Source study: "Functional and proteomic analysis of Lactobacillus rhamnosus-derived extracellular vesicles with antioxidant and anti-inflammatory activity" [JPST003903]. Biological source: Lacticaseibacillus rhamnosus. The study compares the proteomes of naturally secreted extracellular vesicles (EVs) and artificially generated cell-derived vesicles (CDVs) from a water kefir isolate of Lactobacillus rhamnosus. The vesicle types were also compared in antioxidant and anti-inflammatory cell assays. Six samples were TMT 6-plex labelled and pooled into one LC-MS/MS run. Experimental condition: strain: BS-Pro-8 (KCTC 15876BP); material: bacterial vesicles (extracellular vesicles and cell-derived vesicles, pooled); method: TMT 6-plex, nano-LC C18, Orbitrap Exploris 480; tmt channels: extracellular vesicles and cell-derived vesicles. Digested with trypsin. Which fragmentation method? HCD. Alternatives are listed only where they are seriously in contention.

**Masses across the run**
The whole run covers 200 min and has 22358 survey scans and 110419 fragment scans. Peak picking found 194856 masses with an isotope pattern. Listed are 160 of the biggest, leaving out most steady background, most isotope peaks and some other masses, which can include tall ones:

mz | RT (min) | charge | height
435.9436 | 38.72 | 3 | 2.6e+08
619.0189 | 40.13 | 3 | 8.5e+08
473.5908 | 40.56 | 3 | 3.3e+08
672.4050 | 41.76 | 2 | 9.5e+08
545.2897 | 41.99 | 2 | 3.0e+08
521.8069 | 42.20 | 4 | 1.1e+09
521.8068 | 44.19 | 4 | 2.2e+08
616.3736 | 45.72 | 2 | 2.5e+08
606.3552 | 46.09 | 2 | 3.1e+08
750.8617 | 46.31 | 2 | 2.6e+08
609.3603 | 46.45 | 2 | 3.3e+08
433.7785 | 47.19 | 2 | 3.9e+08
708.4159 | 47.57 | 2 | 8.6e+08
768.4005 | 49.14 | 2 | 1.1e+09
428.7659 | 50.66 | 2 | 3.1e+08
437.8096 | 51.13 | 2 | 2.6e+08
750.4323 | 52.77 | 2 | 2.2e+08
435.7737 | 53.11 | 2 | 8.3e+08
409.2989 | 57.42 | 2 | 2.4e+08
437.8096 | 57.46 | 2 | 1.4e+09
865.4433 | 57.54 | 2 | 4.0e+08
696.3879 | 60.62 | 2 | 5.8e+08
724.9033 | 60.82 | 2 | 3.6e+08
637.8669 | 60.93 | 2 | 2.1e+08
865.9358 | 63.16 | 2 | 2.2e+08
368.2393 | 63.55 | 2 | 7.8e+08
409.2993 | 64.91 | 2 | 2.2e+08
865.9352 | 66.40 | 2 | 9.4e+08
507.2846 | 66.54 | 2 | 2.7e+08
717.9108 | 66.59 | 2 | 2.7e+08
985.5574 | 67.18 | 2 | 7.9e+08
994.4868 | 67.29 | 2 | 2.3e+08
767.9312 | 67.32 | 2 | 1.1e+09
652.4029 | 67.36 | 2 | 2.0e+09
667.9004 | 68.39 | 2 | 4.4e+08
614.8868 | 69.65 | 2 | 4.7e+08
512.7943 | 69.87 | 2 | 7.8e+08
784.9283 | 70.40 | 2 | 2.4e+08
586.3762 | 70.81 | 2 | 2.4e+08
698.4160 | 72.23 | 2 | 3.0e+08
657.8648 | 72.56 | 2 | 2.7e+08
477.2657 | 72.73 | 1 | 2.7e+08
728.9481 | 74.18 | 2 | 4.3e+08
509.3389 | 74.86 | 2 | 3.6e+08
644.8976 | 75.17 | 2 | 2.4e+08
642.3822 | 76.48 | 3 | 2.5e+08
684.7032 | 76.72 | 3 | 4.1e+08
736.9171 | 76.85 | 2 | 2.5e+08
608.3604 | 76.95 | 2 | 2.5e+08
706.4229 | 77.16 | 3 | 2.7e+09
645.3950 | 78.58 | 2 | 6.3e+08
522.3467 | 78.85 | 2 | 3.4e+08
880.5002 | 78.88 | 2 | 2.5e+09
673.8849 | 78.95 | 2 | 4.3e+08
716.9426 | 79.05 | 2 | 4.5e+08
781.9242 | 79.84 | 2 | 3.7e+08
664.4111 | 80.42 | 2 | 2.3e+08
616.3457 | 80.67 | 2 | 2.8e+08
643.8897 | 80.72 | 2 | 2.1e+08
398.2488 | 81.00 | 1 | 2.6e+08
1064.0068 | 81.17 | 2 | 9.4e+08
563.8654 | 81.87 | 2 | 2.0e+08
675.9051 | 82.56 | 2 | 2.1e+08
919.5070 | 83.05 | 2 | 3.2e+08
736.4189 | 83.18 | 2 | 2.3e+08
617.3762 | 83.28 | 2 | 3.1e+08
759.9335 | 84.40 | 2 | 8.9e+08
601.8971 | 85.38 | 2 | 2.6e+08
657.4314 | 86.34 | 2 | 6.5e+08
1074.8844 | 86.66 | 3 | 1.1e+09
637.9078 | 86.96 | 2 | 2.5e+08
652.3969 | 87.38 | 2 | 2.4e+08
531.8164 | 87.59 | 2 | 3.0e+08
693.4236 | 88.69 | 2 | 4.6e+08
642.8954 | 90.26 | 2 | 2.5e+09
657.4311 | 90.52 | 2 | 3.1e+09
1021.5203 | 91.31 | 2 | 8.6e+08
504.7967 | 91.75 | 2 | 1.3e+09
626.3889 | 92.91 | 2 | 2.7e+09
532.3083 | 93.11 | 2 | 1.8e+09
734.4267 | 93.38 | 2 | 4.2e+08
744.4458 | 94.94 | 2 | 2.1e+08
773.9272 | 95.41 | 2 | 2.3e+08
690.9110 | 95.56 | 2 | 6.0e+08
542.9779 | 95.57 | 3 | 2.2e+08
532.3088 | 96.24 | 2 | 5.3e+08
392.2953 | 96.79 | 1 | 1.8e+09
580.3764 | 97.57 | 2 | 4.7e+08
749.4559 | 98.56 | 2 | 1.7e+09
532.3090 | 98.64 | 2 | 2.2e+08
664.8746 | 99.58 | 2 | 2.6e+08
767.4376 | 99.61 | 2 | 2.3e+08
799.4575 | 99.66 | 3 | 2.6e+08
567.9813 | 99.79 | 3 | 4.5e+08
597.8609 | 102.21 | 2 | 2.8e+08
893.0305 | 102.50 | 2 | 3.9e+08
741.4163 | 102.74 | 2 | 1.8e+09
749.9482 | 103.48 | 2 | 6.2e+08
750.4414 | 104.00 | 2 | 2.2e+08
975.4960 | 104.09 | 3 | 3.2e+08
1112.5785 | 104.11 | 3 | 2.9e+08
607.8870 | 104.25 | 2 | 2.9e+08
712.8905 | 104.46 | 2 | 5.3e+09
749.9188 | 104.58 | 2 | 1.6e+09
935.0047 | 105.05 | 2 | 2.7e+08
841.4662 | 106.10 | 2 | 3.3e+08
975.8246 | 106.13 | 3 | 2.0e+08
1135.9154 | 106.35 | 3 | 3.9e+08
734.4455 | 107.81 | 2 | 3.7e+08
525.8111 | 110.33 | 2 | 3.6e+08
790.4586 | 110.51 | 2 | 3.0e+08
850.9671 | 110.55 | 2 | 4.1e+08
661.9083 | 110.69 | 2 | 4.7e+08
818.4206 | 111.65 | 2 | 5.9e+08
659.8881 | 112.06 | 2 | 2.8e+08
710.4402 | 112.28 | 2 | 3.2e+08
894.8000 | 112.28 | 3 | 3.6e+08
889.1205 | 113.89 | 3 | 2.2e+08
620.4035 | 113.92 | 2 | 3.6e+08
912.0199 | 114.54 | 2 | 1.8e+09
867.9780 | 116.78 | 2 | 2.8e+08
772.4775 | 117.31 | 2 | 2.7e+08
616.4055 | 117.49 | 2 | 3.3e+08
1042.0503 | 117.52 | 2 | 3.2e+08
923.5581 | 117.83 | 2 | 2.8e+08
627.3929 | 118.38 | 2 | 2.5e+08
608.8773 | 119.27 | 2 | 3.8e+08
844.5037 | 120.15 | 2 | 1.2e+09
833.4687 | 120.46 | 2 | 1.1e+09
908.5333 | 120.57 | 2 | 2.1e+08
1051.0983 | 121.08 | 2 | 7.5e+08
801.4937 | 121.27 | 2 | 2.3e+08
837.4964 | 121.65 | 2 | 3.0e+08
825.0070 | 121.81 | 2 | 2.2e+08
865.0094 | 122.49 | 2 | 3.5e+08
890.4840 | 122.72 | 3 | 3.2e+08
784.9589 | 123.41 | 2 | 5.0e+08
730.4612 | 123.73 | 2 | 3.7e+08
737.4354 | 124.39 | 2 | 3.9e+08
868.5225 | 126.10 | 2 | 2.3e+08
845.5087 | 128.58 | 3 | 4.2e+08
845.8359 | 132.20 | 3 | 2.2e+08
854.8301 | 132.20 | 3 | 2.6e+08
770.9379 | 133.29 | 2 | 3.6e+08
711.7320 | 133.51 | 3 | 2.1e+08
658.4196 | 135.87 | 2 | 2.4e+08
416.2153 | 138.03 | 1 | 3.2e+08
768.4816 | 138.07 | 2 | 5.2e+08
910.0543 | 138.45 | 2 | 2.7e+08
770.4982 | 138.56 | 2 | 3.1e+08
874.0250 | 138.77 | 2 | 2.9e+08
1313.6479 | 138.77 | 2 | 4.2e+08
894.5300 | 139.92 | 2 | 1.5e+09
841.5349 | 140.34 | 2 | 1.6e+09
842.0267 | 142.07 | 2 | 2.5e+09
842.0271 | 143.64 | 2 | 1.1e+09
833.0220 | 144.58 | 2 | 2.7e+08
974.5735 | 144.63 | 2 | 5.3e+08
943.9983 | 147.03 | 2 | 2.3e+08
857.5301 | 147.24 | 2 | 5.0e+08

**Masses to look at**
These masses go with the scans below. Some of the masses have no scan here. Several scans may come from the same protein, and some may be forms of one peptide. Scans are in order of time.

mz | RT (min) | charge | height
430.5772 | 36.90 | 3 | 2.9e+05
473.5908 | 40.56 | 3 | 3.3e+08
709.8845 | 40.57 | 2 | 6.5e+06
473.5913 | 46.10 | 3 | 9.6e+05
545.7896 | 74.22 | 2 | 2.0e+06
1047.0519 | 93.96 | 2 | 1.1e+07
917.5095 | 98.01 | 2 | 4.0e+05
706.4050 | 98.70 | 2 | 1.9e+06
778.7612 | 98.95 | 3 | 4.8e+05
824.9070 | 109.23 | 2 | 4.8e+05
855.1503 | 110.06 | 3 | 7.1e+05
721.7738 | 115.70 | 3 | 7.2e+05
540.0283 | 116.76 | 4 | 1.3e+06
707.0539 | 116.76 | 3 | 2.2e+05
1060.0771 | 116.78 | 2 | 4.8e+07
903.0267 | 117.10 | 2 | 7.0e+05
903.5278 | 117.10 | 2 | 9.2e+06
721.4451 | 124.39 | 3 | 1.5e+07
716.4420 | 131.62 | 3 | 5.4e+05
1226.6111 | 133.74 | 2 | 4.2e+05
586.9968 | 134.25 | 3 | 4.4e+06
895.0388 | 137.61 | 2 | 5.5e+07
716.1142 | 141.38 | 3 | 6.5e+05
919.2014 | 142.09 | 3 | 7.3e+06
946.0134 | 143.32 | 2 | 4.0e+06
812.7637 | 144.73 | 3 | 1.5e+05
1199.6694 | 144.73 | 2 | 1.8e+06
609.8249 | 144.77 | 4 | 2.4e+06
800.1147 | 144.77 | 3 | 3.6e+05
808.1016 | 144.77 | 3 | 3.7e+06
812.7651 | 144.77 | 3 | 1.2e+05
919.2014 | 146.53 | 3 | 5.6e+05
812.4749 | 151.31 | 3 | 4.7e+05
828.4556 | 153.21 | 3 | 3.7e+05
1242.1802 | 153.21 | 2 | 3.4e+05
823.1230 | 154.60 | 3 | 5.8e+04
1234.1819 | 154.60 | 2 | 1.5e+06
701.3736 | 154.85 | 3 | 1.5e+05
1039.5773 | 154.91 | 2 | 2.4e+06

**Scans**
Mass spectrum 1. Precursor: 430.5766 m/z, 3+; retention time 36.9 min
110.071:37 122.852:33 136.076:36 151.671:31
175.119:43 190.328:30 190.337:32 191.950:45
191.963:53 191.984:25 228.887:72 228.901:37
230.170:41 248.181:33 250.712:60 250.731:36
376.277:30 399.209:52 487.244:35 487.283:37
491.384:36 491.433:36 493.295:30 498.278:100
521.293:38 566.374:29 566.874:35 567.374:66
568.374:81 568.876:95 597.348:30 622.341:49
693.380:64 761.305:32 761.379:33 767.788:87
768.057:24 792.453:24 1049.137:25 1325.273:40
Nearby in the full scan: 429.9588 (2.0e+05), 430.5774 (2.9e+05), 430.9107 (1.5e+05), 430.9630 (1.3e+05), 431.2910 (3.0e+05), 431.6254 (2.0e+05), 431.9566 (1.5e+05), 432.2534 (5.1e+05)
Potential peptides: {"(tmt)-AGYTAVVSHR": "confident"}
Source protein: Enolase (eno, A0A171JAF8)
Ion assignments: y1 175.119, y3 399.209, y4 498.278, y5 597.348, b3 521.293, b4 622.341, b5 693.380, b6 792.453, a3 493.295, imm. H 110.071, imm. Y 136.076, tag ion 230.170

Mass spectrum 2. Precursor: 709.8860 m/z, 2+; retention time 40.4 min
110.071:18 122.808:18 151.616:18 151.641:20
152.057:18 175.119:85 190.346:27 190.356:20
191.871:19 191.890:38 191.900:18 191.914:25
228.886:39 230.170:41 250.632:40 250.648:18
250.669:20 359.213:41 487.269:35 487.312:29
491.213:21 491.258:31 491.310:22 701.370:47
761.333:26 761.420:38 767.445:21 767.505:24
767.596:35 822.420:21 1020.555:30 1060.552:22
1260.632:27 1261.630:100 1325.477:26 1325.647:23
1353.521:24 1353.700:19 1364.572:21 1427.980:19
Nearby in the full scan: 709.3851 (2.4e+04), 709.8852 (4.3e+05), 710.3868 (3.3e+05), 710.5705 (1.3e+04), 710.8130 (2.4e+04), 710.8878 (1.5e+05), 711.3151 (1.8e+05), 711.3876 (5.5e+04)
Potential peptides: {"(tmt)-EAGYTAVVSHR": "confident"}
Source protein: Enolase (eno, A0A171JAF8)
Ion assignments: y1 175.119, y10 1060.552, b1 359.213, b3 487.269, b6 822.420, b8 1020.555, precursor-NH3²⁺ 701.370, imm. H 110.071, tag ion 230.170

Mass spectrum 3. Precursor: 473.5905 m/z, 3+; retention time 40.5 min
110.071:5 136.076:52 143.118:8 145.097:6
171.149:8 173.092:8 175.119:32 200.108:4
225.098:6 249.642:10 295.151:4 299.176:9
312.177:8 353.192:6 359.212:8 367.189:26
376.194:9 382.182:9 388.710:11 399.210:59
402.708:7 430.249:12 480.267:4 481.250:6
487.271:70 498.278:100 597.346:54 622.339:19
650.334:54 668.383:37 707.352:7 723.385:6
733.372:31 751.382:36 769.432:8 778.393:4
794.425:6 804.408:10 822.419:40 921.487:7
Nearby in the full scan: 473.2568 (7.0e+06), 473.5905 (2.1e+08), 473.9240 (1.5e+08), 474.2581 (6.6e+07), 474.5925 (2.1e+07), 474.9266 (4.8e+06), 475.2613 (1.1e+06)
The same neutral mass as scan 2, at another charge and at about the same time. Recurring here: that scan's b1, b3, b6 and y1.
Potential peptides: {"(tmt)-EAGYTAVVSHR": "confident"}
Source protein: Enolase (eno, A0A171JAF8)
Ion assignments: y1 175.119, y2 312.177, y3 399.210, y3²⁺ 200.108, y4 498.278, y4²⁺ 249.642, y5 597.346, y5²⁺ 299.176, y6 668.383, y7 769.432, b1 359.212, b2 430.249, b3 487.271, b4 650.334, b5 751.382, b6 822.419, b7 921.487, y2-NH3 295.151, y3-NH3 382.182, y4-H2O 480.267, y4-NH3 481.250, b5-H2O 733.372, b6-H2O 804.408, a4 622.339, a5 723.385, a6 794.425, internal TA-CO 145.097, internal TA 173.092, internal SH 225.098, imm. H 110.071, imm. Y 136.076

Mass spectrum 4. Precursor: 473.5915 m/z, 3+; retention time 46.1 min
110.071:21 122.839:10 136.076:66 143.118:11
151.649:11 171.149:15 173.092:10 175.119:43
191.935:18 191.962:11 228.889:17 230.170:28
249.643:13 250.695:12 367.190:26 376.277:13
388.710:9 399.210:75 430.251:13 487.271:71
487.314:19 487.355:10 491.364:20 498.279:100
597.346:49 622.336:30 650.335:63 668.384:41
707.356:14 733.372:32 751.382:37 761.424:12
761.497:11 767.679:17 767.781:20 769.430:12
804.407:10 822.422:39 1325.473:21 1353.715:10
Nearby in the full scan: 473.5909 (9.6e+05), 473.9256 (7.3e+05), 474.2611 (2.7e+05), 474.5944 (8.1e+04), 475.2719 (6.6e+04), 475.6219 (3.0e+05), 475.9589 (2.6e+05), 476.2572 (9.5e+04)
Same precursor as scan 3, but 6 min later. Shared peaks include that scan's b6, y1, y3, y4, y4²⁺, y5, y6 and y7.
Potential peptides: {"(tmt)-EAGYTAVVSHR": "confident"}
Source protein: Enolase (eno, A0A171JAF8)
Ion assignments: y1 175.119, y3 399.210, y4 498.279, y4²⁺ 249.643, y5 597.346, y6 668.384, y7 769.430, b2 430.251, b3 487.271, b4 650.335, b5 751.382, b6 822.422, b5-H2O 733.372, b6-H2O 804.407, a4 622.336, internal TA 173.092, imm. H 110.071, imm. Y 136.076, tag ion 230.170

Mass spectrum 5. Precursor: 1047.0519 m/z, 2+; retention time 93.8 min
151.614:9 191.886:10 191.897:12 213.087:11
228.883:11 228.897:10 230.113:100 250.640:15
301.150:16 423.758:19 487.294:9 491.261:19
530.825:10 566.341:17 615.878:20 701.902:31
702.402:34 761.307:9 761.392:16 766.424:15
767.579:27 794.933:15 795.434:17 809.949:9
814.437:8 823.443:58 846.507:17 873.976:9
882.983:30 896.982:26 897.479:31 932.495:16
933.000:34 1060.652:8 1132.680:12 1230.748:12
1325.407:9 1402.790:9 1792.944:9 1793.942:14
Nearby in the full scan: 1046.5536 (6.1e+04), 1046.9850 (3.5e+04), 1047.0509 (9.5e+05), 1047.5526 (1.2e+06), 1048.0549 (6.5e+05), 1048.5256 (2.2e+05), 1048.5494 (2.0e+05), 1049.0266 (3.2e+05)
Potential peptides: {"(tmt)-SK(tmt)GDITAVGDEGGFAPN": "confident"}
Source protein: Enolase (eno, A0A171JAF8)
Ion assignments: y2 230.113, y3 301.150, b4 846.507, b6 1060.652, b8 1230.748, b8²⁺ 615.878, b10 1402.790, b10²⁺ 701.902, b11²⁺ 766.424, b12²⁺ 794.933, b13²⁺ 823.443, b14 1792.944, b14²⁺ 896.982, b15²⁺ 932.495, y2-NH3 213.087, b13-H2O²⁺ 814.437, b10²⁺ isotope 702.402, b12²⁺ isotope 795.434, b14²⁺ isotope 897.479, b15²⁺ isotope 933.000, b14 isotope 1793.942

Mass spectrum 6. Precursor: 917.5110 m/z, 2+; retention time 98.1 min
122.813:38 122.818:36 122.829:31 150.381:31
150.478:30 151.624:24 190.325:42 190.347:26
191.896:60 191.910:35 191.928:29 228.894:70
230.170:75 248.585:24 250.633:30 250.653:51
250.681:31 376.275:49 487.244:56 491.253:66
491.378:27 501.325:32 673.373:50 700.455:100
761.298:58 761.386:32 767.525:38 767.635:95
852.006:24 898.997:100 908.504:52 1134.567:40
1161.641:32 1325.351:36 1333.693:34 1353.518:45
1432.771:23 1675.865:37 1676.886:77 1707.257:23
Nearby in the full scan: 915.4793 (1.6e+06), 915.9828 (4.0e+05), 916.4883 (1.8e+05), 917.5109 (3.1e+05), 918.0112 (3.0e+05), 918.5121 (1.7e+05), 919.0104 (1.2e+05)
Potential peptides: {"(tmt)-TAVGDEGGFAPNLK(tmt)": "leaning"}
Source protein: Enolase (eno, A0A171JAF8), if the peptide is right
Ion assignments: y1 376.275, y4 700.455, y9 1161.641, y11 1333.693, y12 1432.771, b3 501.325, b5 673.373, b10 1134.567, precursor-H2O²⁺ 908.504, tag ion 230.170

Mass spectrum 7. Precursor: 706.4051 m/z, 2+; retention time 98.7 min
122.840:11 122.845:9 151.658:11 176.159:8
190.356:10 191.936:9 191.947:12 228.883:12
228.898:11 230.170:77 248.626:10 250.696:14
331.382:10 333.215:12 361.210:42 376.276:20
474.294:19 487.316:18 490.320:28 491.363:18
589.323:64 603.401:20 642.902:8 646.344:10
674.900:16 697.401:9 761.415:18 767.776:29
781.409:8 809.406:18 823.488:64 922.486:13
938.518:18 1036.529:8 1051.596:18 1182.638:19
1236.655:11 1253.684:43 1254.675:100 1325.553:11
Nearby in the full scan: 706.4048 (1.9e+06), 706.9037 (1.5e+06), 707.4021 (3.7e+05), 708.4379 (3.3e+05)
Potential peptides: {"(tmt)-MIDGYINK(tmt)": "confident"}
Source protein: Enolase (eno, A0A171JAF8)
Ion assignments: y1 376.276, y2 490.320, y3 603.401, y5 823.488, y6 938.518, y7 1051.596, b1 361.210, b2 474.294, b3 589.323, b4 646.344, b5 809.406, b6 922.486, b7 1036.529, a1 333.215, a5 781.409, precursor-H2O²⁺ 697.401, tag ion 230.170

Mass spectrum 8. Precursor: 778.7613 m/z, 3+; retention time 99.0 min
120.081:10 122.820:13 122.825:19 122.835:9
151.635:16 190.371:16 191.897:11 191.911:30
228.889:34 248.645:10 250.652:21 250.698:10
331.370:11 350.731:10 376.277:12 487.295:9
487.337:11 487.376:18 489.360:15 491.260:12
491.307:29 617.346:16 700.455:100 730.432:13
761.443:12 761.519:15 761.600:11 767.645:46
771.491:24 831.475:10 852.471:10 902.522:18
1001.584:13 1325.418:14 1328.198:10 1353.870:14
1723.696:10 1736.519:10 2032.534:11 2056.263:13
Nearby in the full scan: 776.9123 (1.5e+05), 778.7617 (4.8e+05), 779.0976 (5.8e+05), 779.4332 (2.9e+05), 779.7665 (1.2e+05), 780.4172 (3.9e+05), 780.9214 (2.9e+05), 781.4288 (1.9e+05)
Potential peptides: {"SK(tmt)GDITAVGDEGGFAPNLK(tmt)": "confident"}
Source protein: Enolase (eno, A0A171JAF8)
Ion assignments: y1 376.277, y2 489.360, y4 700.455, y4²⁺ 350.731, y5 771.491, b4 617.346, b5 730.432, b6 831.475, b7 902.522, b8 1001.584, imm. F 120.081

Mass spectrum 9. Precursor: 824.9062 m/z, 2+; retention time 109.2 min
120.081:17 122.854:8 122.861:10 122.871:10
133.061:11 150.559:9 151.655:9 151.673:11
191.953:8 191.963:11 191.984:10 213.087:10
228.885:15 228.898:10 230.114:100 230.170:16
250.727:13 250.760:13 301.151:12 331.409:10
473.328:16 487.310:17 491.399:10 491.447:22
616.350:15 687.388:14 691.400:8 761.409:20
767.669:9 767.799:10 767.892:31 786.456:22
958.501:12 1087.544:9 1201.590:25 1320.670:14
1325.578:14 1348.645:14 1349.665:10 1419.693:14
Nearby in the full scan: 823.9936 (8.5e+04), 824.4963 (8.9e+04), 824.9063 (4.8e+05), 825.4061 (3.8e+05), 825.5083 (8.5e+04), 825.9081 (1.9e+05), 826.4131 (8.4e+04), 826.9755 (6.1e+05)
Against scan 5, the neutral mass is about 444.29 Da lighter. Recurring here: that scan's y2 and y3. Shifted by that mass: that scan's b6 to 616.350 (b4 here), b8 to 786.456 (b6 here), b10 to 958.501 (b8 here), b14 to 1348.645 (b12 here).
Potential peptides: {"(tmt)-GDITAVGDEGGFAPN": "confident"}
Source protein: Enolase (eno, A0A171JAF8)
Ion assignments: y1 133.061, y2 230.114, y3 301.151, b4 616.350, b5 687.388, b6 786.456, b8 958.501, b9 1087.544, b11 1201.590, b12 1348.645, b13 1419.693, y2-NH3 213.087, a3 487.310, a12 1320.670, imm. F 120.081, tag ion 230.170

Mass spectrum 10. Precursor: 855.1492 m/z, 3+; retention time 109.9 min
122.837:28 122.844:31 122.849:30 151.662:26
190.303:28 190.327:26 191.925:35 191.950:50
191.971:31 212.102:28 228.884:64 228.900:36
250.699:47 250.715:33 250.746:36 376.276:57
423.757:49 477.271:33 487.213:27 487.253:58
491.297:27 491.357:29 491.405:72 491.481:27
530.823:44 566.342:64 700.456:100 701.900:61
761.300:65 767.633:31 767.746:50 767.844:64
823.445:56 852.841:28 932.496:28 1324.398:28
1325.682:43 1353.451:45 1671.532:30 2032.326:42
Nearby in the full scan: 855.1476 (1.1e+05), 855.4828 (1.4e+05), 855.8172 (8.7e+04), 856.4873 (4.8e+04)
Compared with scan 5, this peptide measures about 470.34 Da heavier. Shared peaks include scan 5's b10²⁺, b13²⁺ and b15²⁺. Moved by the same mass: that scan's y2 to 700.456 (y4 here).
Potential peptides: {"(tmt)-SK(tmt)GDITAVGDEGGFAPNLK(tmt)": "fairly confident"}
Source protein: Enolase (eno, A0A171JAF8)
Ion assignments: y1 376.276, y4 700.456, b4²⁺ 423.757, b6²⁺ 530.823, b7²⁺ 566.342, b10²⁺ 701.900, b13²⁺ 823.445, b15²⁺ 932.496

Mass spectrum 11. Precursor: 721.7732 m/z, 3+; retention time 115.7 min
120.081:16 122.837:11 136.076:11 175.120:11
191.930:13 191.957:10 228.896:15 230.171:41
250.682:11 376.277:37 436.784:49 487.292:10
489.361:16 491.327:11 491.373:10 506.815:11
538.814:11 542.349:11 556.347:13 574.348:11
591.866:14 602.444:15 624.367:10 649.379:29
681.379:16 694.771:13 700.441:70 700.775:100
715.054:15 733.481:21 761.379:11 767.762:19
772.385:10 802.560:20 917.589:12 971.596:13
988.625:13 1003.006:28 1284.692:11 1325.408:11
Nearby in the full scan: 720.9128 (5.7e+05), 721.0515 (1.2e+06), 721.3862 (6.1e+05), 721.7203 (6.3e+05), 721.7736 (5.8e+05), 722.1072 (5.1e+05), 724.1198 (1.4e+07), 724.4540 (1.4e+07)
Potential peptides: {"(tmt)-K(tmt)GIDM(ox)GVAN(deam)SILIK(tmt)": "confident"}
Source protein: Enolase (eno, A0A171JAF8)
Ion assignments: y1 376.277, y2 489.361, y3 602.444, y5 802.560, y6 917.589, y7 988.625, b4²⁺ 436.784, b6²⁺ 538.814, b9²⁺ 681.379, y7-NH3 971.596, precursor-CH4SO³⁺ 700.441, tag ion 230.171, precursor-CH4SO³⁺ isotope 700.775

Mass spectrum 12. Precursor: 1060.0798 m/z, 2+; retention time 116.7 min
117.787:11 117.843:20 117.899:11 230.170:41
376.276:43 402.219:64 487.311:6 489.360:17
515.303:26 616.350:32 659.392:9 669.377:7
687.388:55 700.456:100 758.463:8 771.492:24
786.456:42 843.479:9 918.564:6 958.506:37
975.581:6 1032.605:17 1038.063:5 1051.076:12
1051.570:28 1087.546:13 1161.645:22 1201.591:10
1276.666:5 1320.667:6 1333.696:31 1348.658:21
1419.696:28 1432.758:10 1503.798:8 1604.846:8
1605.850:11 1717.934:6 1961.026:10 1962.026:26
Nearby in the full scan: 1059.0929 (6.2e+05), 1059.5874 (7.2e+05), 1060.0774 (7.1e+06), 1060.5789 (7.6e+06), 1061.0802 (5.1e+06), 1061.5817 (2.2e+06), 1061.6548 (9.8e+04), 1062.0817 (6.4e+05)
Compared with scan 8, this peptide measures about 215.12 Da lighter. Recurring here: that scan's y1, y2, y4 and y5. Moved by the same mass: that scan's b4 to 402.219 (b2 here), b5 to 515.303 (b3 here), b6 to 616.350 (b4 here), b8 to 786.456 (b6 here).
Potential peptides: {"(tmt)-GDITAVGDEGGFAPNLK(tmt)": "confident"}
Source protein: Enolase (eno, A0A171JAF8)
Ion assignments: y1 376.276, y2 489.360, y4 700.456, y5 771.492, y6 918.564, y7 975.581, y8 1032.605, y9 1161.645, y10 1276.666, y11 1333.696, y12 1432.758, y13 1503.798, y14 1604.846, y15 1717.934, b2 402.219, b3 515.303, b4 616.350, b5 687.388, b6 786.456, b7 843.479, b8 958.506, b9 1087.546, b11 1201.591, b12 1348.658, b13 1419.696, b5-H2O 669.377, a3 487.311, a5 659.392, a6 758.463, a12 1320.667, precursor-H2O²⁺ 1051.076, precursor-NH3²⁺ 1051.570, tag ion 230.170, y14 isotope 1605.850

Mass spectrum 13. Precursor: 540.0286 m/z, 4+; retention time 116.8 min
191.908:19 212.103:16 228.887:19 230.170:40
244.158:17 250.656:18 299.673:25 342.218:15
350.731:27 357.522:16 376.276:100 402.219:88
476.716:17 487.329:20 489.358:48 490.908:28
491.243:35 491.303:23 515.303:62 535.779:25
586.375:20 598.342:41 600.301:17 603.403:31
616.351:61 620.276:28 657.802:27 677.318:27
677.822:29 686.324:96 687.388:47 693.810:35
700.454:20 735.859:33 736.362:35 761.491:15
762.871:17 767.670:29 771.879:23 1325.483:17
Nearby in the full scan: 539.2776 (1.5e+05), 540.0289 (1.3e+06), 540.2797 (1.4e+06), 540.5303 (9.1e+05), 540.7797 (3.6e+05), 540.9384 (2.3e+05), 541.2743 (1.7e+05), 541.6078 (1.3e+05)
Relative to scan 12, the neutral mass is about 37.94 Da heavier. Shared peaks include scan 12's b2, b3, b4, b5, y1, y2 and y4.
Potential peptides: {"(tmt)-GDITAVGDEGGFAPNLK(tmt) plus a calcium ion in place of two protons (+37.947 Da), site not determined": "fairly confident"}
Source protein: Enolase (eno, A0A171JAF8)
Ion assignments: y1 376.276, y2 489.358, y3 603.403, y4 700.454, y4²⁺ 350.731, y9²⁺ 600.301, y11²⁺ 686.324, y12²⁺ 735.859, b2 402.219, b3 515.303, b4 616.351, b5 687.388, y3-NH3 586.375, y4-NH3²⁺ 342.218, y11-H2O²⁺ 677.318, y13-NH3²⁺ 762.871, b4-H2O 598.342, internal PN 212.103, tag ion 230.170, y11-H2O²⁺ isotope 677.822, y12²⁺ isotope 736.362

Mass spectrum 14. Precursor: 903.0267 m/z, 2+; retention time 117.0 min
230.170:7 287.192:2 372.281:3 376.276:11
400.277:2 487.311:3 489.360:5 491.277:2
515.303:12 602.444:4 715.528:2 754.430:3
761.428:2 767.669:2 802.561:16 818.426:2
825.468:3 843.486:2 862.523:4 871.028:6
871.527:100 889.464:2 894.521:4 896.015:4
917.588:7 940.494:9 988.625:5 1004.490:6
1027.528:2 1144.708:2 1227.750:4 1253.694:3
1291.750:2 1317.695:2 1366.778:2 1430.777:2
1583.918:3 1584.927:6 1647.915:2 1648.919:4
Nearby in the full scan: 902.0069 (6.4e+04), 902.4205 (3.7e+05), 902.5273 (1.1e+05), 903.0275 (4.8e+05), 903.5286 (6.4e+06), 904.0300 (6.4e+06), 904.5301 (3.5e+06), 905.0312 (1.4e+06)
Against scan 11, the neutral mass is about 358.26 Da lighter. Shared peaks include that scan's y1, y2, y3 and y5.
Potential peptides: {"(tmt)-GIDM(ox)GVANSILIK(tmt)": "fairly confident"}
Source protein: Enolase (eno, A0A171JAF8)
Ion assignments: y1 376.276, y2 489.360, y3 602.444, y4 715.528, y5 802.561, b1 287.192, b2 400.277, b3 515.303, b6 818.426, b7 889.464, b6-CH4SO 754.430, b7-CH4SO 825.468, a2 372.281, a3 487.311, precursor-NH3²⁺ 894.521, tag ion 230.170

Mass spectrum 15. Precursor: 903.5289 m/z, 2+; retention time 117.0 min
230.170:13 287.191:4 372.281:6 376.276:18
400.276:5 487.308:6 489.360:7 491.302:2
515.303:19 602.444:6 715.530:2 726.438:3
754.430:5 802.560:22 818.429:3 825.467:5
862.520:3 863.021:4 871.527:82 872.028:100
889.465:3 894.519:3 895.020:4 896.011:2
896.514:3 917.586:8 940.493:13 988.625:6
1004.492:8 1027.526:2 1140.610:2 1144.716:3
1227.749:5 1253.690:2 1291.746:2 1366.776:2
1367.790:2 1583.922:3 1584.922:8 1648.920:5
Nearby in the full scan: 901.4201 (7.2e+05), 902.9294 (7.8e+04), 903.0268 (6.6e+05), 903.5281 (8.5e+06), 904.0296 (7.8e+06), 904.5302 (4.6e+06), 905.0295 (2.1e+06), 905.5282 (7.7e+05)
Compared with scan 14, this peptide measures about 1.00 Da heavier. Recurring here: scan 14's b3, b6, b7, y1, y2, y3, y4 and y5.
Potential peptides: {"(tmt)-GIDM(ox)GVAN(deam)SILIK(tmt)": "confident"}
Source protein: Enolase (eno, A0A171JAF8)
Ion assignments: y1 376.276, y2 489.360, y3 602.444, y4 715.530, y5 802.560, y6 917.586, y7 988.625, y9 1144.716, y10 1291.746, b1 287.191, b2 400.276, b3 515.303, b6 818.429, b7 889.465, b8 1004.492, y10-CH4SO 1227.749, b6-CH4SO 754.430, b7-CH4SO 825.467, b8-CH4SO 940.493, b9-CH4SO 1027.526, b10-CH4SO 1140.610, b11-CH4SO 1253.690, b12-CH4SO 1366.776, a2 372.281, a3 487.308, precursor-CH4SO²⁺ 871.527, precursor-H2O²⁺ 894.519, precursor-NH3²⁺ 895.020, tag ion 230.170, precursor-CH4SO²⁺ isotope 872.028, b12-CH4SO isotope 1367.790

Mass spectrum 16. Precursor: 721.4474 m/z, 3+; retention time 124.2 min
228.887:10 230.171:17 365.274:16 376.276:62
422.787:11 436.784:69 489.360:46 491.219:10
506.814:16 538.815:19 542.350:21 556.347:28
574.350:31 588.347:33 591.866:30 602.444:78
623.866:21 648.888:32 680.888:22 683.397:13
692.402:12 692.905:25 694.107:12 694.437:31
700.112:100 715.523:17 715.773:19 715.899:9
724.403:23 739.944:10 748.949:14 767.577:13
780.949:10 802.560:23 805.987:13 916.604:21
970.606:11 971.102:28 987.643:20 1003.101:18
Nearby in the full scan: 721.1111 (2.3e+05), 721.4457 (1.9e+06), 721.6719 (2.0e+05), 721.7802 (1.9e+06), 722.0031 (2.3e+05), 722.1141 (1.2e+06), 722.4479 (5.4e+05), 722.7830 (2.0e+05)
Relative to scan 11, the neutral mass is about 0.98 Da lighter. Recurring here: scan 11's b4²⁺, b6²⁺, y1, y2, y3 and y5. Moved by the same mass, divided by the ion's charge: that scan's b9²⁺ to 680.888, y6 to 916.604, y7 to 987.643.
Potential peptides: {"(tmt)-K(tmt)GIDM(ox)GVANSILIK(tmt)": "confident"}
Source protein: Enolase (eno, A0A171JAF8)
Ion assignments: y1 376.276, y2 489.360, y3 602.444, y4 715.523, y5 802.560, y6 916.604, y7 987.643, b4²⁺ 436.784, b6²⁺ 538.815, b7²⁺ 588.347, b8²⁺ 623.866, b9²⁺ 680.888, b10²⁺ 724.403, b11²⁺ 780.949, y7-NH3 970.606, precursor-CH4SO³⁺ 700.112, precursor-NH3³⁺ 715.773, tag ion 230.171

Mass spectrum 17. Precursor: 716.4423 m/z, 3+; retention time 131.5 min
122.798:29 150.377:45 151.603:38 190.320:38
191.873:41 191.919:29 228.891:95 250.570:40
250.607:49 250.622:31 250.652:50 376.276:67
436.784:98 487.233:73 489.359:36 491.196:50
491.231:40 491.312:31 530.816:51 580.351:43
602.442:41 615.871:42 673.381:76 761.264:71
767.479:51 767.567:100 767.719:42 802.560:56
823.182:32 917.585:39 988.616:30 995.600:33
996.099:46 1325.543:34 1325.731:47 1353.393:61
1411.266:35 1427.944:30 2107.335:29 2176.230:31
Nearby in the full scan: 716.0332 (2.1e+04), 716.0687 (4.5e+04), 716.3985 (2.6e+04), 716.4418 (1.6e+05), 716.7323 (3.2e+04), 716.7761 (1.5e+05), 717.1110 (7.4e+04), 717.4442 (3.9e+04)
Against scan 11, the neutral mass is about 15.99 Da lighter. The peaks in common include that scan's b4²⁺, y1, y2, y3, y5, y6 and y7. Moved by the same mass, divided by the ion's charge: that scan's b6²⁺ to 530.816, b9²⁺ to 673.381.
Potential peptides: {"(tmt)-K(tmt)GIDMGVAN(deam)SILIK(tmt)": "confident"}
Source protein: Enolase (eno, A0A171JAF8)
Ion assignments: y1 376.276, y2 489.359, y3 602.442, y5 802.560, y6 917.585, y7 988.616, b4²⁺ 436.784, b6²⁺ 530.816, b7²⁺ 580.351, b8²⁺ 615.871, b9²⁺ 673.381

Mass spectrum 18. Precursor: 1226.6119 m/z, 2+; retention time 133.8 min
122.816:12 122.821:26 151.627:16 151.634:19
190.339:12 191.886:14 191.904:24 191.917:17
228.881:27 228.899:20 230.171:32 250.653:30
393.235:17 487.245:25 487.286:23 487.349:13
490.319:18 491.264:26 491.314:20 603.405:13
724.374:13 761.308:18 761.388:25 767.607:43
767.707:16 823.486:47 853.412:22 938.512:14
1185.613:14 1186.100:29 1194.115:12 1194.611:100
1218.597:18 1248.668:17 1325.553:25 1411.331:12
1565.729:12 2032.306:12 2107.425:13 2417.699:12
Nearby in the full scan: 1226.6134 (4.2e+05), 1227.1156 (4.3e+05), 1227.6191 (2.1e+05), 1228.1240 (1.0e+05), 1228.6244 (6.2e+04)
Compared with scan 7, this peptide measures about 1040.41 Da heavier. The peaks in common include that scan's y2, y3, y5 and y6.
Potential peptides: {"(tmt)-YTTEEWTNM(ox)IDGYINK(tmt)": "fairly confident"}
Source protein: Enolase (eno, A0A171JAF8)
Ion assignments: y2 490.319, y3 603.405, y5 823.486, y6 938.512, b1 393.235, b4 724.374, b5 853.412, b11-CH4SO 1565.729, precursor-CH4SO²⁺ 1194.611, tag ion 230.171

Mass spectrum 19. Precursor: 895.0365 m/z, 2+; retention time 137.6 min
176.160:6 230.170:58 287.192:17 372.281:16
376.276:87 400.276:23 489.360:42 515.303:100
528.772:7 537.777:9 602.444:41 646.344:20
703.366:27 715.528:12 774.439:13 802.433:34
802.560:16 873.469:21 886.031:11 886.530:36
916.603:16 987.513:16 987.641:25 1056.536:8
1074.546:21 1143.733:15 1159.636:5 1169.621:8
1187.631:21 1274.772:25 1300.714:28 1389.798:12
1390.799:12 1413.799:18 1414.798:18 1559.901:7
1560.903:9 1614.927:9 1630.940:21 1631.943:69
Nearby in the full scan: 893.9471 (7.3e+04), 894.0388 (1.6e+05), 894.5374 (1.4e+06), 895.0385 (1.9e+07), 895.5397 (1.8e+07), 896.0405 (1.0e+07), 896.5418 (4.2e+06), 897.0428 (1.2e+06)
Relative to scan 14, this peptide measures about 15.98 Da lighter. Shared peaks include that scan's b1, b2, b3, y1, y2, y3, y4 and y5. Shifted by that mass: scan 14's b6 to 802.433, b7 to 873.469.
Potential peptides: {"(tmt)-GIDMGVANSILIK(tmt)": "confident"}
Source protein: Enolase (eno, A0A171JAF8)
Ion assignments: y1 376.276, y2 489.360, y3 602.444, y4 715.528, y5 802.560, y6 916.603, y7 987.641, y9 1143.733, y10 1274.772, y11 1389.798, b1 287.192, b2 400.276, b3 515.303, b4 646.344, b5 703.366, b6 802.433, b7 873.469, b8 987.513, b9 1074.546, b10 1187.631, b11 1300.714, b12 1413.799, b9-H2O 1056.536, b10-H2O 1169.621, a2 372.281, a6 774.439, a10 1159.636, precursor-H2O²⁺ 886.031, precursor-NH3²⁺ 886.530, tag ion 230.170, y11 isotope 1390.799, b12 isotope 1414.798

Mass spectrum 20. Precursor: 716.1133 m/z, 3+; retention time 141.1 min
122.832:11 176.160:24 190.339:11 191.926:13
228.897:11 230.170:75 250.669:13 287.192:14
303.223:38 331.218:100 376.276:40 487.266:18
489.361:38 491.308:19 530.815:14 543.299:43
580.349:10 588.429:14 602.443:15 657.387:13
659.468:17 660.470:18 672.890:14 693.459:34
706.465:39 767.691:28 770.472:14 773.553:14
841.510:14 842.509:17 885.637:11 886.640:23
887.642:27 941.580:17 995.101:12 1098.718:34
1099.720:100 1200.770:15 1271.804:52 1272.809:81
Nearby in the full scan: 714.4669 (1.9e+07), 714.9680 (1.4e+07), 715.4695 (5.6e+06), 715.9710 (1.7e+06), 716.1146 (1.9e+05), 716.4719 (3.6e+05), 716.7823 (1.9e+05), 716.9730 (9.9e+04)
Against scan 17, the neutral mass is about 0.99 Da lighter. Shared peaks include scan 17's b6²⁺, b7²⁺, y1, y2 and y3. Moved by the same mass, divided by the ion's charge: scan 17's b9²⁺ to 672.890.
Potential peptides: {"(tmt)-K(tmt)GIDMGVANSILIK(tmt)": "fairly confident"}
Source protein: Enolase (eno, A0A171JAF8)
Ion assignments: y1 376.276, y2 489.361, y3 602.443, b6²⁺ 530.815, b7²⁺ 580.349, b9²⁺ 672.890, tag ion 230.170

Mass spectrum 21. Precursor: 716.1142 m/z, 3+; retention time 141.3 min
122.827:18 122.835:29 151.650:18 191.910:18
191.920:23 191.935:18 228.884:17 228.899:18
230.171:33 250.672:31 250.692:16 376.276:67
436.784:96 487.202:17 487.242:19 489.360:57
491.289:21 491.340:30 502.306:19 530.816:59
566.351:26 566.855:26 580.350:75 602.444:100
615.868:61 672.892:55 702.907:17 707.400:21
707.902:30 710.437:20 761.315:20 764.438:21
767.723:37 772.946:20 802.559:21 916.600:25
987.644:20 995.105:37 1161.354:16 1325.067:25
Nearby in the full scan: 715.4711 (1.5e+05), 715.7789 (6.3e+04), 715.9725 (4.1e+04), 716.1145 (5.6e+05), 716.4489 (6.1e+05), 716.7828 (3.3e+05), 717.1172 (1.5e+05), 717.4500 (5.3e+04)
The same precursor as scan 20 and at about the same time. Recurring here: scan 20's b6²⁺, b7²⁺, b9²⁺, y1, y2 and y3.
Potential peptides: {"(tmt)-K(tmt)GIDMGVANSILIK(tmt)": "confident"}
Source protein: Enolase (eno, A0A171JAF8)
Ion assignments: y1 376.276, y2 489.360, y3 602.444, y5 802.559, y6 916.600, y7 987.644, b4²⁺ 436.784, b5²⁺ 502.306, b6²⁺ 530.816, b7²⁺ 580.350, b8²⁺ 615.868, b9²⁺ 672.892, b11²⁺ 772.946, b10-H2O²⁺ 707.400, b11-NH3²⁺ 764.438, precursor-NH3³⁺ 710.437, tag ion 230.171, b10-H2O²⁺ isotope 707.902

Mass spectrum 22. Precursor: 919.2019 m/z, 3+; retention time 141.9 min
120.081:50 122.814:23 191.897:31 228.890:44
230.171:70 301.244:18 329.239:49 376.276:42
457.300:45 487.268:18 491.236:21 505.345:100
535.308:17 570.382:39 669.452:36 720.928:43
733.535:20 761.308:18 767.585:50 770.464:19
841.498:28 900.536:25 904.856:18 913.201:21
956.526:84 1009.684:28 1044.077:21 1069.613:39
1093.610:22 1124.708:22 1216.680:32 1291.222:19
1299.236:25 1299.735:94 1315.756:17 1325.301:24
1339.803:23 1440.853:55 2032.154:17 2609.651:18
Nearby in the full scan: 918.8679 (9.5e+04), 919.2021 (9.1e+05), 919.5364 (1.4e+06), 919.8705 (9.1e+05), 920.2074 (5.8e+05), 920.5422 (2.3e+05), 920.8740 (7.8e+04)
Potential peptides: {"(tmt)-VQIVGDDLFVTNTDYLK(tmt)K(tmt)": "confident"}
Source protein: Enolase (eno, A0A171JAF8)
Ion assignments: y1 376.276, y2 733.535, y4 1009.684, y4²⁺ 505.345, y5 1124.708, y7 1339.803, y8 1440.853, y8²⁺ 720.928, y9²⁺ 770.464, y11²⁺ 900.536, y14²⁺ 1044.077, y15²⁺ 1093.610, b1 329.239, b2 457.300, b3 570.382, b4 669.452, b6 841.498, b7 956.526, b8 1069.613, b9 1216.680, b10 1315.756, a1 301.244, precursor-H2O³⁺ 913.201, imm. F 120.081, tag ion 230.171

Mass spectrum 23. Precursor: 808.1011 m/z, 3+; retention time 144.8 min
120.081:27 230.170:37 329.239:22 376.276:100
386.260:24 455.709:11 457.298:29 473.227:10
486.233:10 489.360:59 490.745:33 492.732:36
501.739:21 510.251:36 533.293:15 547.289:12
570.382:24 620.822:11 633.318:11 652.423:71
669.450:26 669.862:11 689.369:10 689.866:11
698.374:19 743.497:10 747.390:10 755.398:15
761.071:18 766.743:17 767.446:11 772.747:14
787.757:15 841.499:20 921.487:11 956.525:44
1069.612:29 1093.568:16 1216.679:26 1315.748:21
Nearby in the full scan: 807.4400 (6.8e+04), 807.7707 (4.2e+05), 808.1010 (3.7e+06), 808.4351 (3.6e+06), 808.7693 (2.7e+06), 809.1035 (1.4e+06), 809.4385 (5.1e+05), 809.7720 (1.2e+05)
Potential peptides: none found

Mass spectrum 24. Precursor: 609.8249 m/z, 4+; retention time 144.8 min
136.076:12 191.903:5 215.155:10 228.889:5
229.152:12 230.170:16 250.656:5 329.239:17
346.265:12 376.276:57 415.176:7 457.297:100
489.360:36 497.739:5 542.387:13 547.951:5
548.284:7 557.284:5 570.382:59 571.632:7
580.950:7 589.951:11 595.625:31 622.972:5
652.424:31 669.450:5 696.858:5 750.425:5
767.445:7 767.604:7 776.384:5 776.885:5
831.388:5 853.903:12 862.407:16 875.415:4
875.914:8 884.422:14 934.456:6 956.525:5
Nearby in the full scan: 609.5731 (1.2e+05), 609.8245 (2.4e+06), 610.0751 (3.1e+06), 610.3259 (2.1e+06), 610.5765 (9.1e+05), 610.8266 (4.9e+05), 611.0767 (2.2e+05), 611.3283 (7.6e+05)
Against scan 22, the neutral mass is about 319.31 Da lighter. The peaks in common include scan 22's b1, b2, b3, b4 and y1. Moved by the same mass, divided by the ion's charge: that scan's y14²⁺ to 884.422 (y13²⁺ here).
Potential peptides: {"(tmt)-VQIVGDDLFVTNTDYLK(tmt) + a calcium ion in place of two protons (+37.947 Da) (site open)": "fairly confident"}
Source protein: Enolase (eno, A0A171JAF8)
Ion assignments: y1 376.276, y2 489.360, y3 652.424, y4 767.445, y13²⁺ 884.422, b1 329.239, b2 457.297, b3 570.382, b4 669.450, y4-NH3 750.425, y13-H2O²⁺ 875.415, y13-NH3²⁺ 875.914, a3 542.387, imm. Y 136.076, tag ion 230.170

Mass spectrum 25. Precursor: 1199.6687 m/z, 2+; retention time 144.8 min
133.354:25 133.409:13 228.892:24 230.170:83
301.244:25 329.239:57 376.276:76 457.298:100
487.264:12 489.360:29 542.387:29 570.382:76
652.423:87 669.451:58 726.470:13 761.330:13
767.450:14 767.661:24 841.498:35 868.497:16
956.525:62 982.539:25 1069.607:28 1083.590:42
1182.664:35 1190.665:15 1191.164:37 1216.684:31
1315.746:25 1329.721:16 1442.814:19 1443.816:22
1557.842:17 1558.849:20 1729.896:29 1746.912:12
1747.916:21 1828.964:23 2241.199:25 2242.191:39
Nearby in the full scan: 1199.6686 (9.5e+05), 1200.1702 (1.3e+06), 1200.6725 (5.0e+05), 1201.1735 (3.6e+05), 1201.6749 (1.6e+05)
Relative to scan 24, this peptide measures about 37.95 Da lighter. The peaks in common include that scan's b1, b2, b3, b4, y1, y2, y3 and y4.
Potential peptides: {"(tmt)-VQIVGDDLFVTNTDYLK(tmt)": "confident"}
Source protein: Enolase (eno, A0A171JAF8)
Ion assignments: y1 376.276, y2 489.360, y3 652.423, y4 767.450, y5 868.497, y6 982.539, y7 1083.590, y8 1182.664, y9 1329.721, y10 1442.814, y11 1557.842, y13 1729.896, y14 1828.964, b1 329.239, b2 457.298, b3 570.382, b4 669.451, b5 726.470, b6 841.498, b7 956.525, b8 1069.607, b9 1216.684, b10 1315.746, b14 1746.912, a1 301.244, a3 542.387, precursor-H2O²⁺ 1190.665, precursor-NH3²⁺ 1191.164, tag ion 230.170, y10 isotope 1443.816, y11 isotope 1558.849, b14 isotope 1747.916

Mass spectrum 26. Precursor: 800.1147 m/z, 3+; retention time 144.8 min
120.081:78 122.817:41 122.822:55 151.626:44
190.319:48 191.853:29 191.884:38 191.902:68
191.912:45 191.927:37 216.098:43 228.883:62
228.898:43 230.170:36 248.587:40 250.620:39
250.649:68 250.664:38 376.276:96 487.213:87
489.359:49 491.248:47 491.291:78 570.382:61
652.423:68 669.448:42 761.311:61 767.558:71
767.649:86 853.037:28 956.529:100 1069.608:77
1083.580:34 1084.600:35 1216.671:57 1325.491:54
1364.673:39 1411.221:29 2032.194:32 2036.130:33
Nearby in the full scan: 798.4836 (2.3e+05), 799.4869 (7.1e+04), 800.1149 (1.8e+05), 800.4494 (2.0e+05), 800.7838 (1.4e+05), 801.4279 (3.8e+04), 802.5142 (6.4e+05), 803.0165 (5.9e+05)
Same neutral mass as scan 25, in a different charge state and at about the same time. Recurring here: that scan's b4, b7, b8, b9, y1, y2, y3 and y7.
Potential peptides: {"(tmt)-VQIVGDDLFVTNTDYLK(tmt)": "confident"}
Source protein: Enolase (eno, A0A171JAF8)
Ion assignments: y1 376.276, y2 489.359, y3 652.423, y7 1083.580, b3 570.382, b4 669.448, b7 956.529, b8 1069.608, b9 1216.671, imm. F 120.081, tag ion 230.170

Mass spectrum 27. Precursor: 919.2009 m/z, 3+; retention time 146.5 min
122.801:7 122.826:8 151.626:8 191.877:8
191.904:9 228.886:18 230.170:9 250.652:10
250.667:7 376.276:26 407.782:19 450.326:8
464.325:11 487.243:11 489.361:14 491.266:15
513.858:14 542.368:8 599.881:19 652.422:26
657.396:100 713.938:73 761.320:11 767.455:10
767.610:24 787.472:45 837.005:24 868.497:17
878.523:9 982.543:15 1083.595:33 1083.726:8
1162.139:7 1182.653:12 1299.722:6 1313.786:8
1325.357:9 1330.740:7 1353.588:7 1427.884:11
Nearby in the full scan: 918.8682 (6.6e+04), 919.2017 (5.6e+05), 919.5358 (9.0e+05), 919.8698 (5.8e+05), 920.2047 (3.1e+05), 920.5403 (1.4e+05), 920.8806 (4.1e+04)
Against scan 25, this peptide measures about 357.26 Da heavier. Shared peaks include scan 25's y1, y2, y3, y4, y5, y6, y7 and y8. Moved by the same mass: that scan's b5 to 1083.726 (b6 here), b7 to 1313.786 (b8 here).
Potential peptides: {"(tmt)-K(tmt)VQIVGDDLFVTNTDYLK(tmt)": "confident"}
Source protein: Enolase (eno, A0A171JAF8)
Ion assignments: y1 376.276, y2 489.361, y3 652.422, y4 767.455, y5 868.497, y6 982.543, y7 1083.595, y8 1182.653, b3²⁺ 407.782, b4²⁺ 464.325, b5²⁺ 513.858, b6 1083.726, b6²⁺ 542.368, b7²⁺ 599.881, b8 1313.786, b8²⁺ 657.396, b9²⁺ 713.938, b10²⁺ 787.472, b11²⁺ 837.005, b12-H2O²⁺ 878.523, tag ion 230.170

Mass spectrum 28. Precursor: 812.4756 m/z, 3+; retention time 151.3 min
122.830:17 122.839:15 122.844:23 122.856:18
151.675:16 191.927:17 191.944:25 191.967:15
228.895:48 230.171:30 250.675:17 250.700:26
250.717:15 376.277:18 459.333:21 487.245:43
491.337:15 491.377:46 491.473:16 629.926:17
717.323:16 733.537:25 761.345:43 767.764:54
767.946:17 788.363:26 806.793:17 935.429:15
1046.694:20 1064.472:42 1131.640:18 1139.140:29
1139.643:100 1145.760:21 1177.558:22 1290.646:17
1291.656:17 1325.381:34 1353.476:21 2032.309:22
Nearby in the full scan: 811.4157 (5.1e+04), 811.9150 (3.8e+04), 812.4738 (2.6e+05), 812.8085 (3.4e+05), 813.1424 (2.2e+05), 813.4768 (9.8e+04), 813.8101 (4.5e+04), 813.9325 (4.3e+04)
Potential peptides: {"(tmt)-DNEEAFELLVEAIK(tmt)K(tmt)": "confident"}
Source protein: Enolase (eno, A0A171JAF8)
Ion assignments: y1 376.277, y2 733.537, y4²⁺ 459.333, y5 1046.694, y6 1145.760, y7²⁺ 629.926, b4 717.323, b5 788.363, b6 935.429, b7 1064.472, b8 1177.558, b9 1290.646, precursor-NH3³⁺ 806.793, tag ion 230.171, b9 isotope 1291.656

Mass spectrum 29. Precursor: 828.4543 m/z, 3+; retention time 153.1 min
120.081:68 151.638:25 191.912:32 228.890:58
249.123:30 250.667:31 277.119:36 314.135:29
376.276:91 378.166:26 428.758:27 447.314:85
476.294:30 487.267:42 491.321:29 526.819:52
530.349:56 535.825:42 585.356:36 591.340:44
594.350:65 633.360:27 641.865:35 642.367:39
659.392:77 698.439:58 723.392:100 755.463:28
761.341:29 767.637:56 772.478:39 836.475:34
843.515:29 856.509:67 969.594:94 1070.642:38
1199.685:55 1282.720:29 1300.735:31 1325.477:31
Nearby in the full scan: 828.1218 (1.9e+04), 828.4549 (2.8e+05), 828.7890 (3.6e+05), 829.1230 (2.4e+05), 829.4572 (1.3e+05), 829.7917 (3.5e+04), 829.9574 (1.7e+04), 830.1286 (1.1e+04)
Potential peptides: {"(tmt)-LNQIGTLTETFEAIEM(ox)AK(tmt)": "confident"}
Source protein: Enolase (eno, A0A171JAF8)
Ion assignments: y1 376.276, y2 447.314, y3 594.350, y4 723.392, y5 836.475, b3 585.356, b4 698.439, b5 755.463, b6 856.509, b7 969.594, b8 1070.642, b9 1199.685, b10 1300.735, y3-CH4SO 530.349, y4-CH4SO 659.392, y5-CH4SO 772.478, y6-CH4SO 843.515, b10-H2O 1282.720, internal TF 249.123, internal FE 277.119, internal ETF 378.166, imm. F 120.081

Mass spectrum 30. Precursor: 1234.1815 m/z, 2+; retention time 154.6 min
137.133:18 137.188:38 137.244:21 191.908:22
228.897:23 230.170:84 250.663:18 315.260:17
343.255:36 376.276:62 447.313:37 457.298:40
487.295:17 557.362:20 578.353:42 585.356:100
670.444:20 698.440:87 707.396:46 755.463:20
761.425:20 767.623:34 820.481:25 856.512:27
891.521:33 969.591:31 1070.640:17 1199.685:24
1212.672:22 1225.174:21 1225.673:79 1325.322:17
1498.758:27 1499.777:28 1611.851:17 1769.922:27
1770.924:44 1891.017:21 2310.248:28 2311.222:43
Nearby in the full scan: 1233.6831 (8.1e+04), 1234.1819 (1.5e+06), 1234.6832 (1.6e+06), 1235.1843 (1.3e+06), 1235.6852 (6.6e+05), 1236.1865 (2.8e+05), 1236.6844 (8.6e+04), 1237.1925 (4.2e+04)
Against scan 29, the neutral mass is about 15.99 Da lighter. Recurring here: scan 29's b4, b5, b6, b7, b8, b9, y1 and y2. Shifted by that mass: that scan's y3 to 578.353, y4 to 707.396, y5 to 820.481.
Potential peptides: {"(tmt)-LNQIGTLTETFEAIEMAK(tmt)": "confident"}
Source protein: Enolase (eno, A0A171JAF8)
Ion assignments: y1 376.276, y2 447.313, y3 578.353, y4 707.396, y5 820.481, y6 891.521, y11 1498.758, y12 1611.851, y14 1769.922, b1 343.255, b2 457.298, b3 585.356, b4 698.440, b5 755.463, b6 856.512, b7 969.591, b8 1070.640, b9 1199.685, a1 315.260, a3 557.362, a4 670.444, precursor-H2O²⁺ 1225.174, precursor-NH3²⁺ 1225.673, tag ion 230.170, y14 isotope 1770.924

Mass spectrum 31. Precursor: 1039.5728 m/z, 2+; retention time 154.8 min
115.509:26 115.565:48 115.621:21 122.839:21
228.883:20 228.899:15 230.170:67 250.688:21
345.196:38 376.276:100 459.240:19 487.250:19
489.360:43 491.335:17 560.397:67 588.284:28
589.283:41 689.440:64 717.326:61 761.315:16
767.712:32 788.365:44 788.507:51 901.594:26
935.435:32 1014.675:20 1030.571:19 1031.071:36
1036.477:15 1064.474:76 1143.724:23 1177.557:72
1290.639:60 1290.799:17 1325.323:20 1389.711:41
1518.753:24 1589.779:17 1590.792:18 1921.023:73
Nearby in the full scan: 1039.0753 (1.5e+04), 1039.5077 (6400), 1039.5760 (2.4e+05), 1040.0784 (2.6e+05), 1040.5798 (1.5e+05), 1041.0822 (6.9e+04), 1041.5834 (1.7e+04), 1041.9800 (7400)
Relative to scan 28, this peptide measures about 357.27 Da lighter. Shared peaks include scan 28's b4, b5, b6, b7, b8, b9 and y1.
Potential peptides: {"(tmt)-DNEEAFELLVEAIK(tmt)": "confident"}
Source protein: Enolase (eno, A0A171JAF8)
Ion assignments: y1 376.276, y2 489.360, y3 560.397, y4 689.440, y5 788.507, y6 901.594, y7 1014.675, y8 1143.724, y9 1290.799, b1 345.196, b2 459.240, b3 588.284, b4 717.326, b5 788.365, b6 935.435, b7 1064.474, b8 1177.557, b9 1290.639, b10 1389.711, b11 1518.753, b12 1589.779, a7 1036.477, precursor-H2O²⁺ 1030.571, precursor-NH3²⁺ 1031.071, tag ion 230.170, b12 isotope 1590.792

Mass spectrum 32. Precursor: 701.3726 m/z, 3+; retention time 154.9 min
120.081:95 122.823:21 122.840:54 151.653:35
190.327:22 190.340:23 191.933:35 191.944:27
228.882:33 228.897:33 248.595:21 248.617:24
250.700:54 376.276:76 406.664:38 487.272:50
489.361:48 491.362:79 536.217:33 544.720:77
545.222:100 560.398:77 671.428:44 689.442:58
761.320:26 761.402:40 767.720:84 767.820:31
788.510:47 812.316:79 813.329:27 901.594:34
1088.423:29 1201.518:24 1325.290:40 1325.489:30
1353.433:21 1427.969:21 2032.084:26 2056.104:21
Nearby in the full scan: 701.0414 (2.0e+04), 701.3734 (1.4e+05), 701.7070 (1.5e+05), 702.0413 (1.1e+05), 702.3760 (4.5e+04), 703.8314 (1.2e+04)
Against scan 31, the neutral mass is about 23.96 Da heavier. Shared peaks include that scan's y1, y2, y3, y4, y5 and y6. Moved by the same mass: scan 31's b5 to 812.316, b8 to 1201.518.
Potential peptides: {"(tmt)-DNEEAFELLVEAIK(tmt), carrying an aluminium ion in place of three protons (+23.958 Da) at an undetermined site": "fairly confident"}
Source protein: Enolase (eno, A0A171JAF8)
Ion assignments: y1 376.276, y2 489.361, y3 560.398, y4 689.442, y5 788.510, y6 901.594, b5 812.316, b8 1201.518, y4-H2O 671.428, imm. F 120.081

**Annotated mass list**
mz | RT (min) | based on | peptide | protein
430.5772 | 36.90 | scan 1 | (tmt)-AGYTAVVSHR | eno
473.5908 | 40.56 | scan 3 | (tmt)-EAGYTAVVSHR | eno
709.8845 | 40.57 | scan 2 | (tmt)-EAGYTAVVSHR | eno
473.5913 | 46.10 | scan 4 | (tmt)-EAGYTAVVSHR | eno
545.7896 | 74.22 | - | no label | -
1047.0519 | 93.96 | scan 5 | (tmt)-SK(tmt)GDITAVGDEGGFAPN | eno
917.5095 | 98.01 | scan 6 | (tmt)-TAVGDEGGFAPNLK(tmt) (uncertain) | eno, if the peptide is right
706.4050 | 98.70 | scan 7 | (tmt)-MIDGYINK(tmt) | eno
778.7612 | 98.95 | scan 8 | SK(tmt)GDITAVGDEGGFAPNLK(tmt) | eno
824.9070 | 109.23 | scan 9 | (tmt)-GDITAVGDEGGFAPN | eno
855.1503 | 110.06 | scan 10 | (tmt)-SK(tmt)GDITAVGDEGGFAPNLK(tmt) | eno
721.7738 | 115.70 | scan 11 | (tmt)-K(tmt)GIDM(ox)GVAN(deam)SILIK(tmt) | eno
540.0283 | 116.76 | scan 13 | (tmt)-GDITAVGDEGGFAPNLK(tmt) + a calcium ion in place of two protons (+37.947 Da) (site open) | eno
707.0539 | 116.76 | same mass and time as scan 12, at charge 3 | (tmt)-GDITAVGDEGGFAPNLK(tmt) | eno
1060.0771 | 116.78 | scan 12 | (tmt)-GDITAVGDEGGFAPNLK(tmt) | eno
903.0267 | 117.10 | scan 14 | (tmt)-GIDM(ox)GVANSILIK(tmt) | eno
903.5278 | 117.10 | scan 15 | (tmt)-GIDM(ox)GVAN(deam)SILIK(tmt) | eno
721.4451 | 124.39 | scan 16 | (tmt)-K(tmt)GIDM(ox)GVANSILIK(tmt) | eno
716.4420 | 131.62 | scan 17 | (tmt)-K(tmt)GIDMGVAN(deam)SILIK(tmt) | eno
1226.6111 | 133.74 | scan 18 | (tmt)-YTTEEWTNM(ox)IDGYINK(tmt) | eno
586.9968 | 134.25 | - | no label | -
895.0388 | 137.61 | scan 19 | (tmt)-GIDMGVANSILIK(tmt) | eno
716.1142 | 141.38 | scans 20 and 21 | (tmt)-K(tmt)GIDMGVANSILIK(tmt) | eno
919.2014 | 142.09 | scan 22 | (tmt)-VQIVGDDLFVTNTDYLK(tmt)K(tmt) | eno
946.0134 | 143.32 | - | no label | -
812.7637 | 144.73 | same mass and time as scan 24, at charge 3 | (tmt)-VQIVGDDLFVTNTDYLK(tmt) with a calcium ion in place of two protons (+37.947 Da) (unlocalised) | eno
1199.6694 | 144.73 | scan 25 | (tmt)-VQIVGDDLFVTNTDYLK(tmt) | eno
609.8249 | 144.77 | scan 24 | (tmt)-VQIVGDDLFVTNTDYLK(tmt) with a calcium ion in place of two protons (+37.947 Da) (unlocalised) | eno
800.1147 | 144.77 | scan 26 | (tmt)-VQIVGDDLFVTNTDYLK(tmt) | eno
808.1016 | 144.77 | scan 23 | no label | -
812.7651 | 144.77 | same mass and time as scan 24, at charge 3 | (tmt)-VQIVGDDLFVTNTDYLK(tmt) with a calcium ion in place of two protons (+37.947 Da); the site is not settled | eno
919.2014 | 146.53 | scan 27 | (tmt)-K(tmt)VQIVGDDLFVTNTDYLK(tmt) | eno
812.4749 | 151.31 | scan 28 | (tmt)-DNEEAFELLVEAIK(tmt)K(tmt) | eno
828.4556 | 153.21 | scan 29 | (tmt)-LNQIGTLTETFEAIEM(ox)AK(tmt) | eno
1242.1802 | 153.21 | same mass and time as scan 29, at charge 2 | (tmt)-LNQIGTLTETFEAIEM(ox)AK(tmt) | eno
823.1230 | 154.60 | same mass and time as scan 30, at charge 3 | (tmt)-LNQIGTLTETFEAIEMAK(tmt) | eno
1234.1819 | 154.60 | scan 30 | (tmt)-LNQIGTLTETFEAIEMAK(tmt) | eno
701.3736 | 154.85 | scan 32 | (tmt)-DNEEAFELLVEAIK(tmt) and an aluminium ion in place of three protons (+23.958 Da), position not fixed by the fragments | eno
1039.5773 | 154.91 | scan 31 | (tmt)-DNEEAFELLVEAIK(tmt) | eno

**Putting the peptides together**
- Scans 1, 2, 3, 4, 5, 7, 8, 9, 10, 11, 12, 13, 14, 15, 16, 17, 18, 19, 20, 21, 22, 24, 25, 26, 27, 28, 29, 30, 31 and 32: 16 peptides of Enolase (eno, A0A171JAF8). These scans cover residues 195-228, 267-282 and 310-370 of its 434 residues. Scan 6 may belong here too.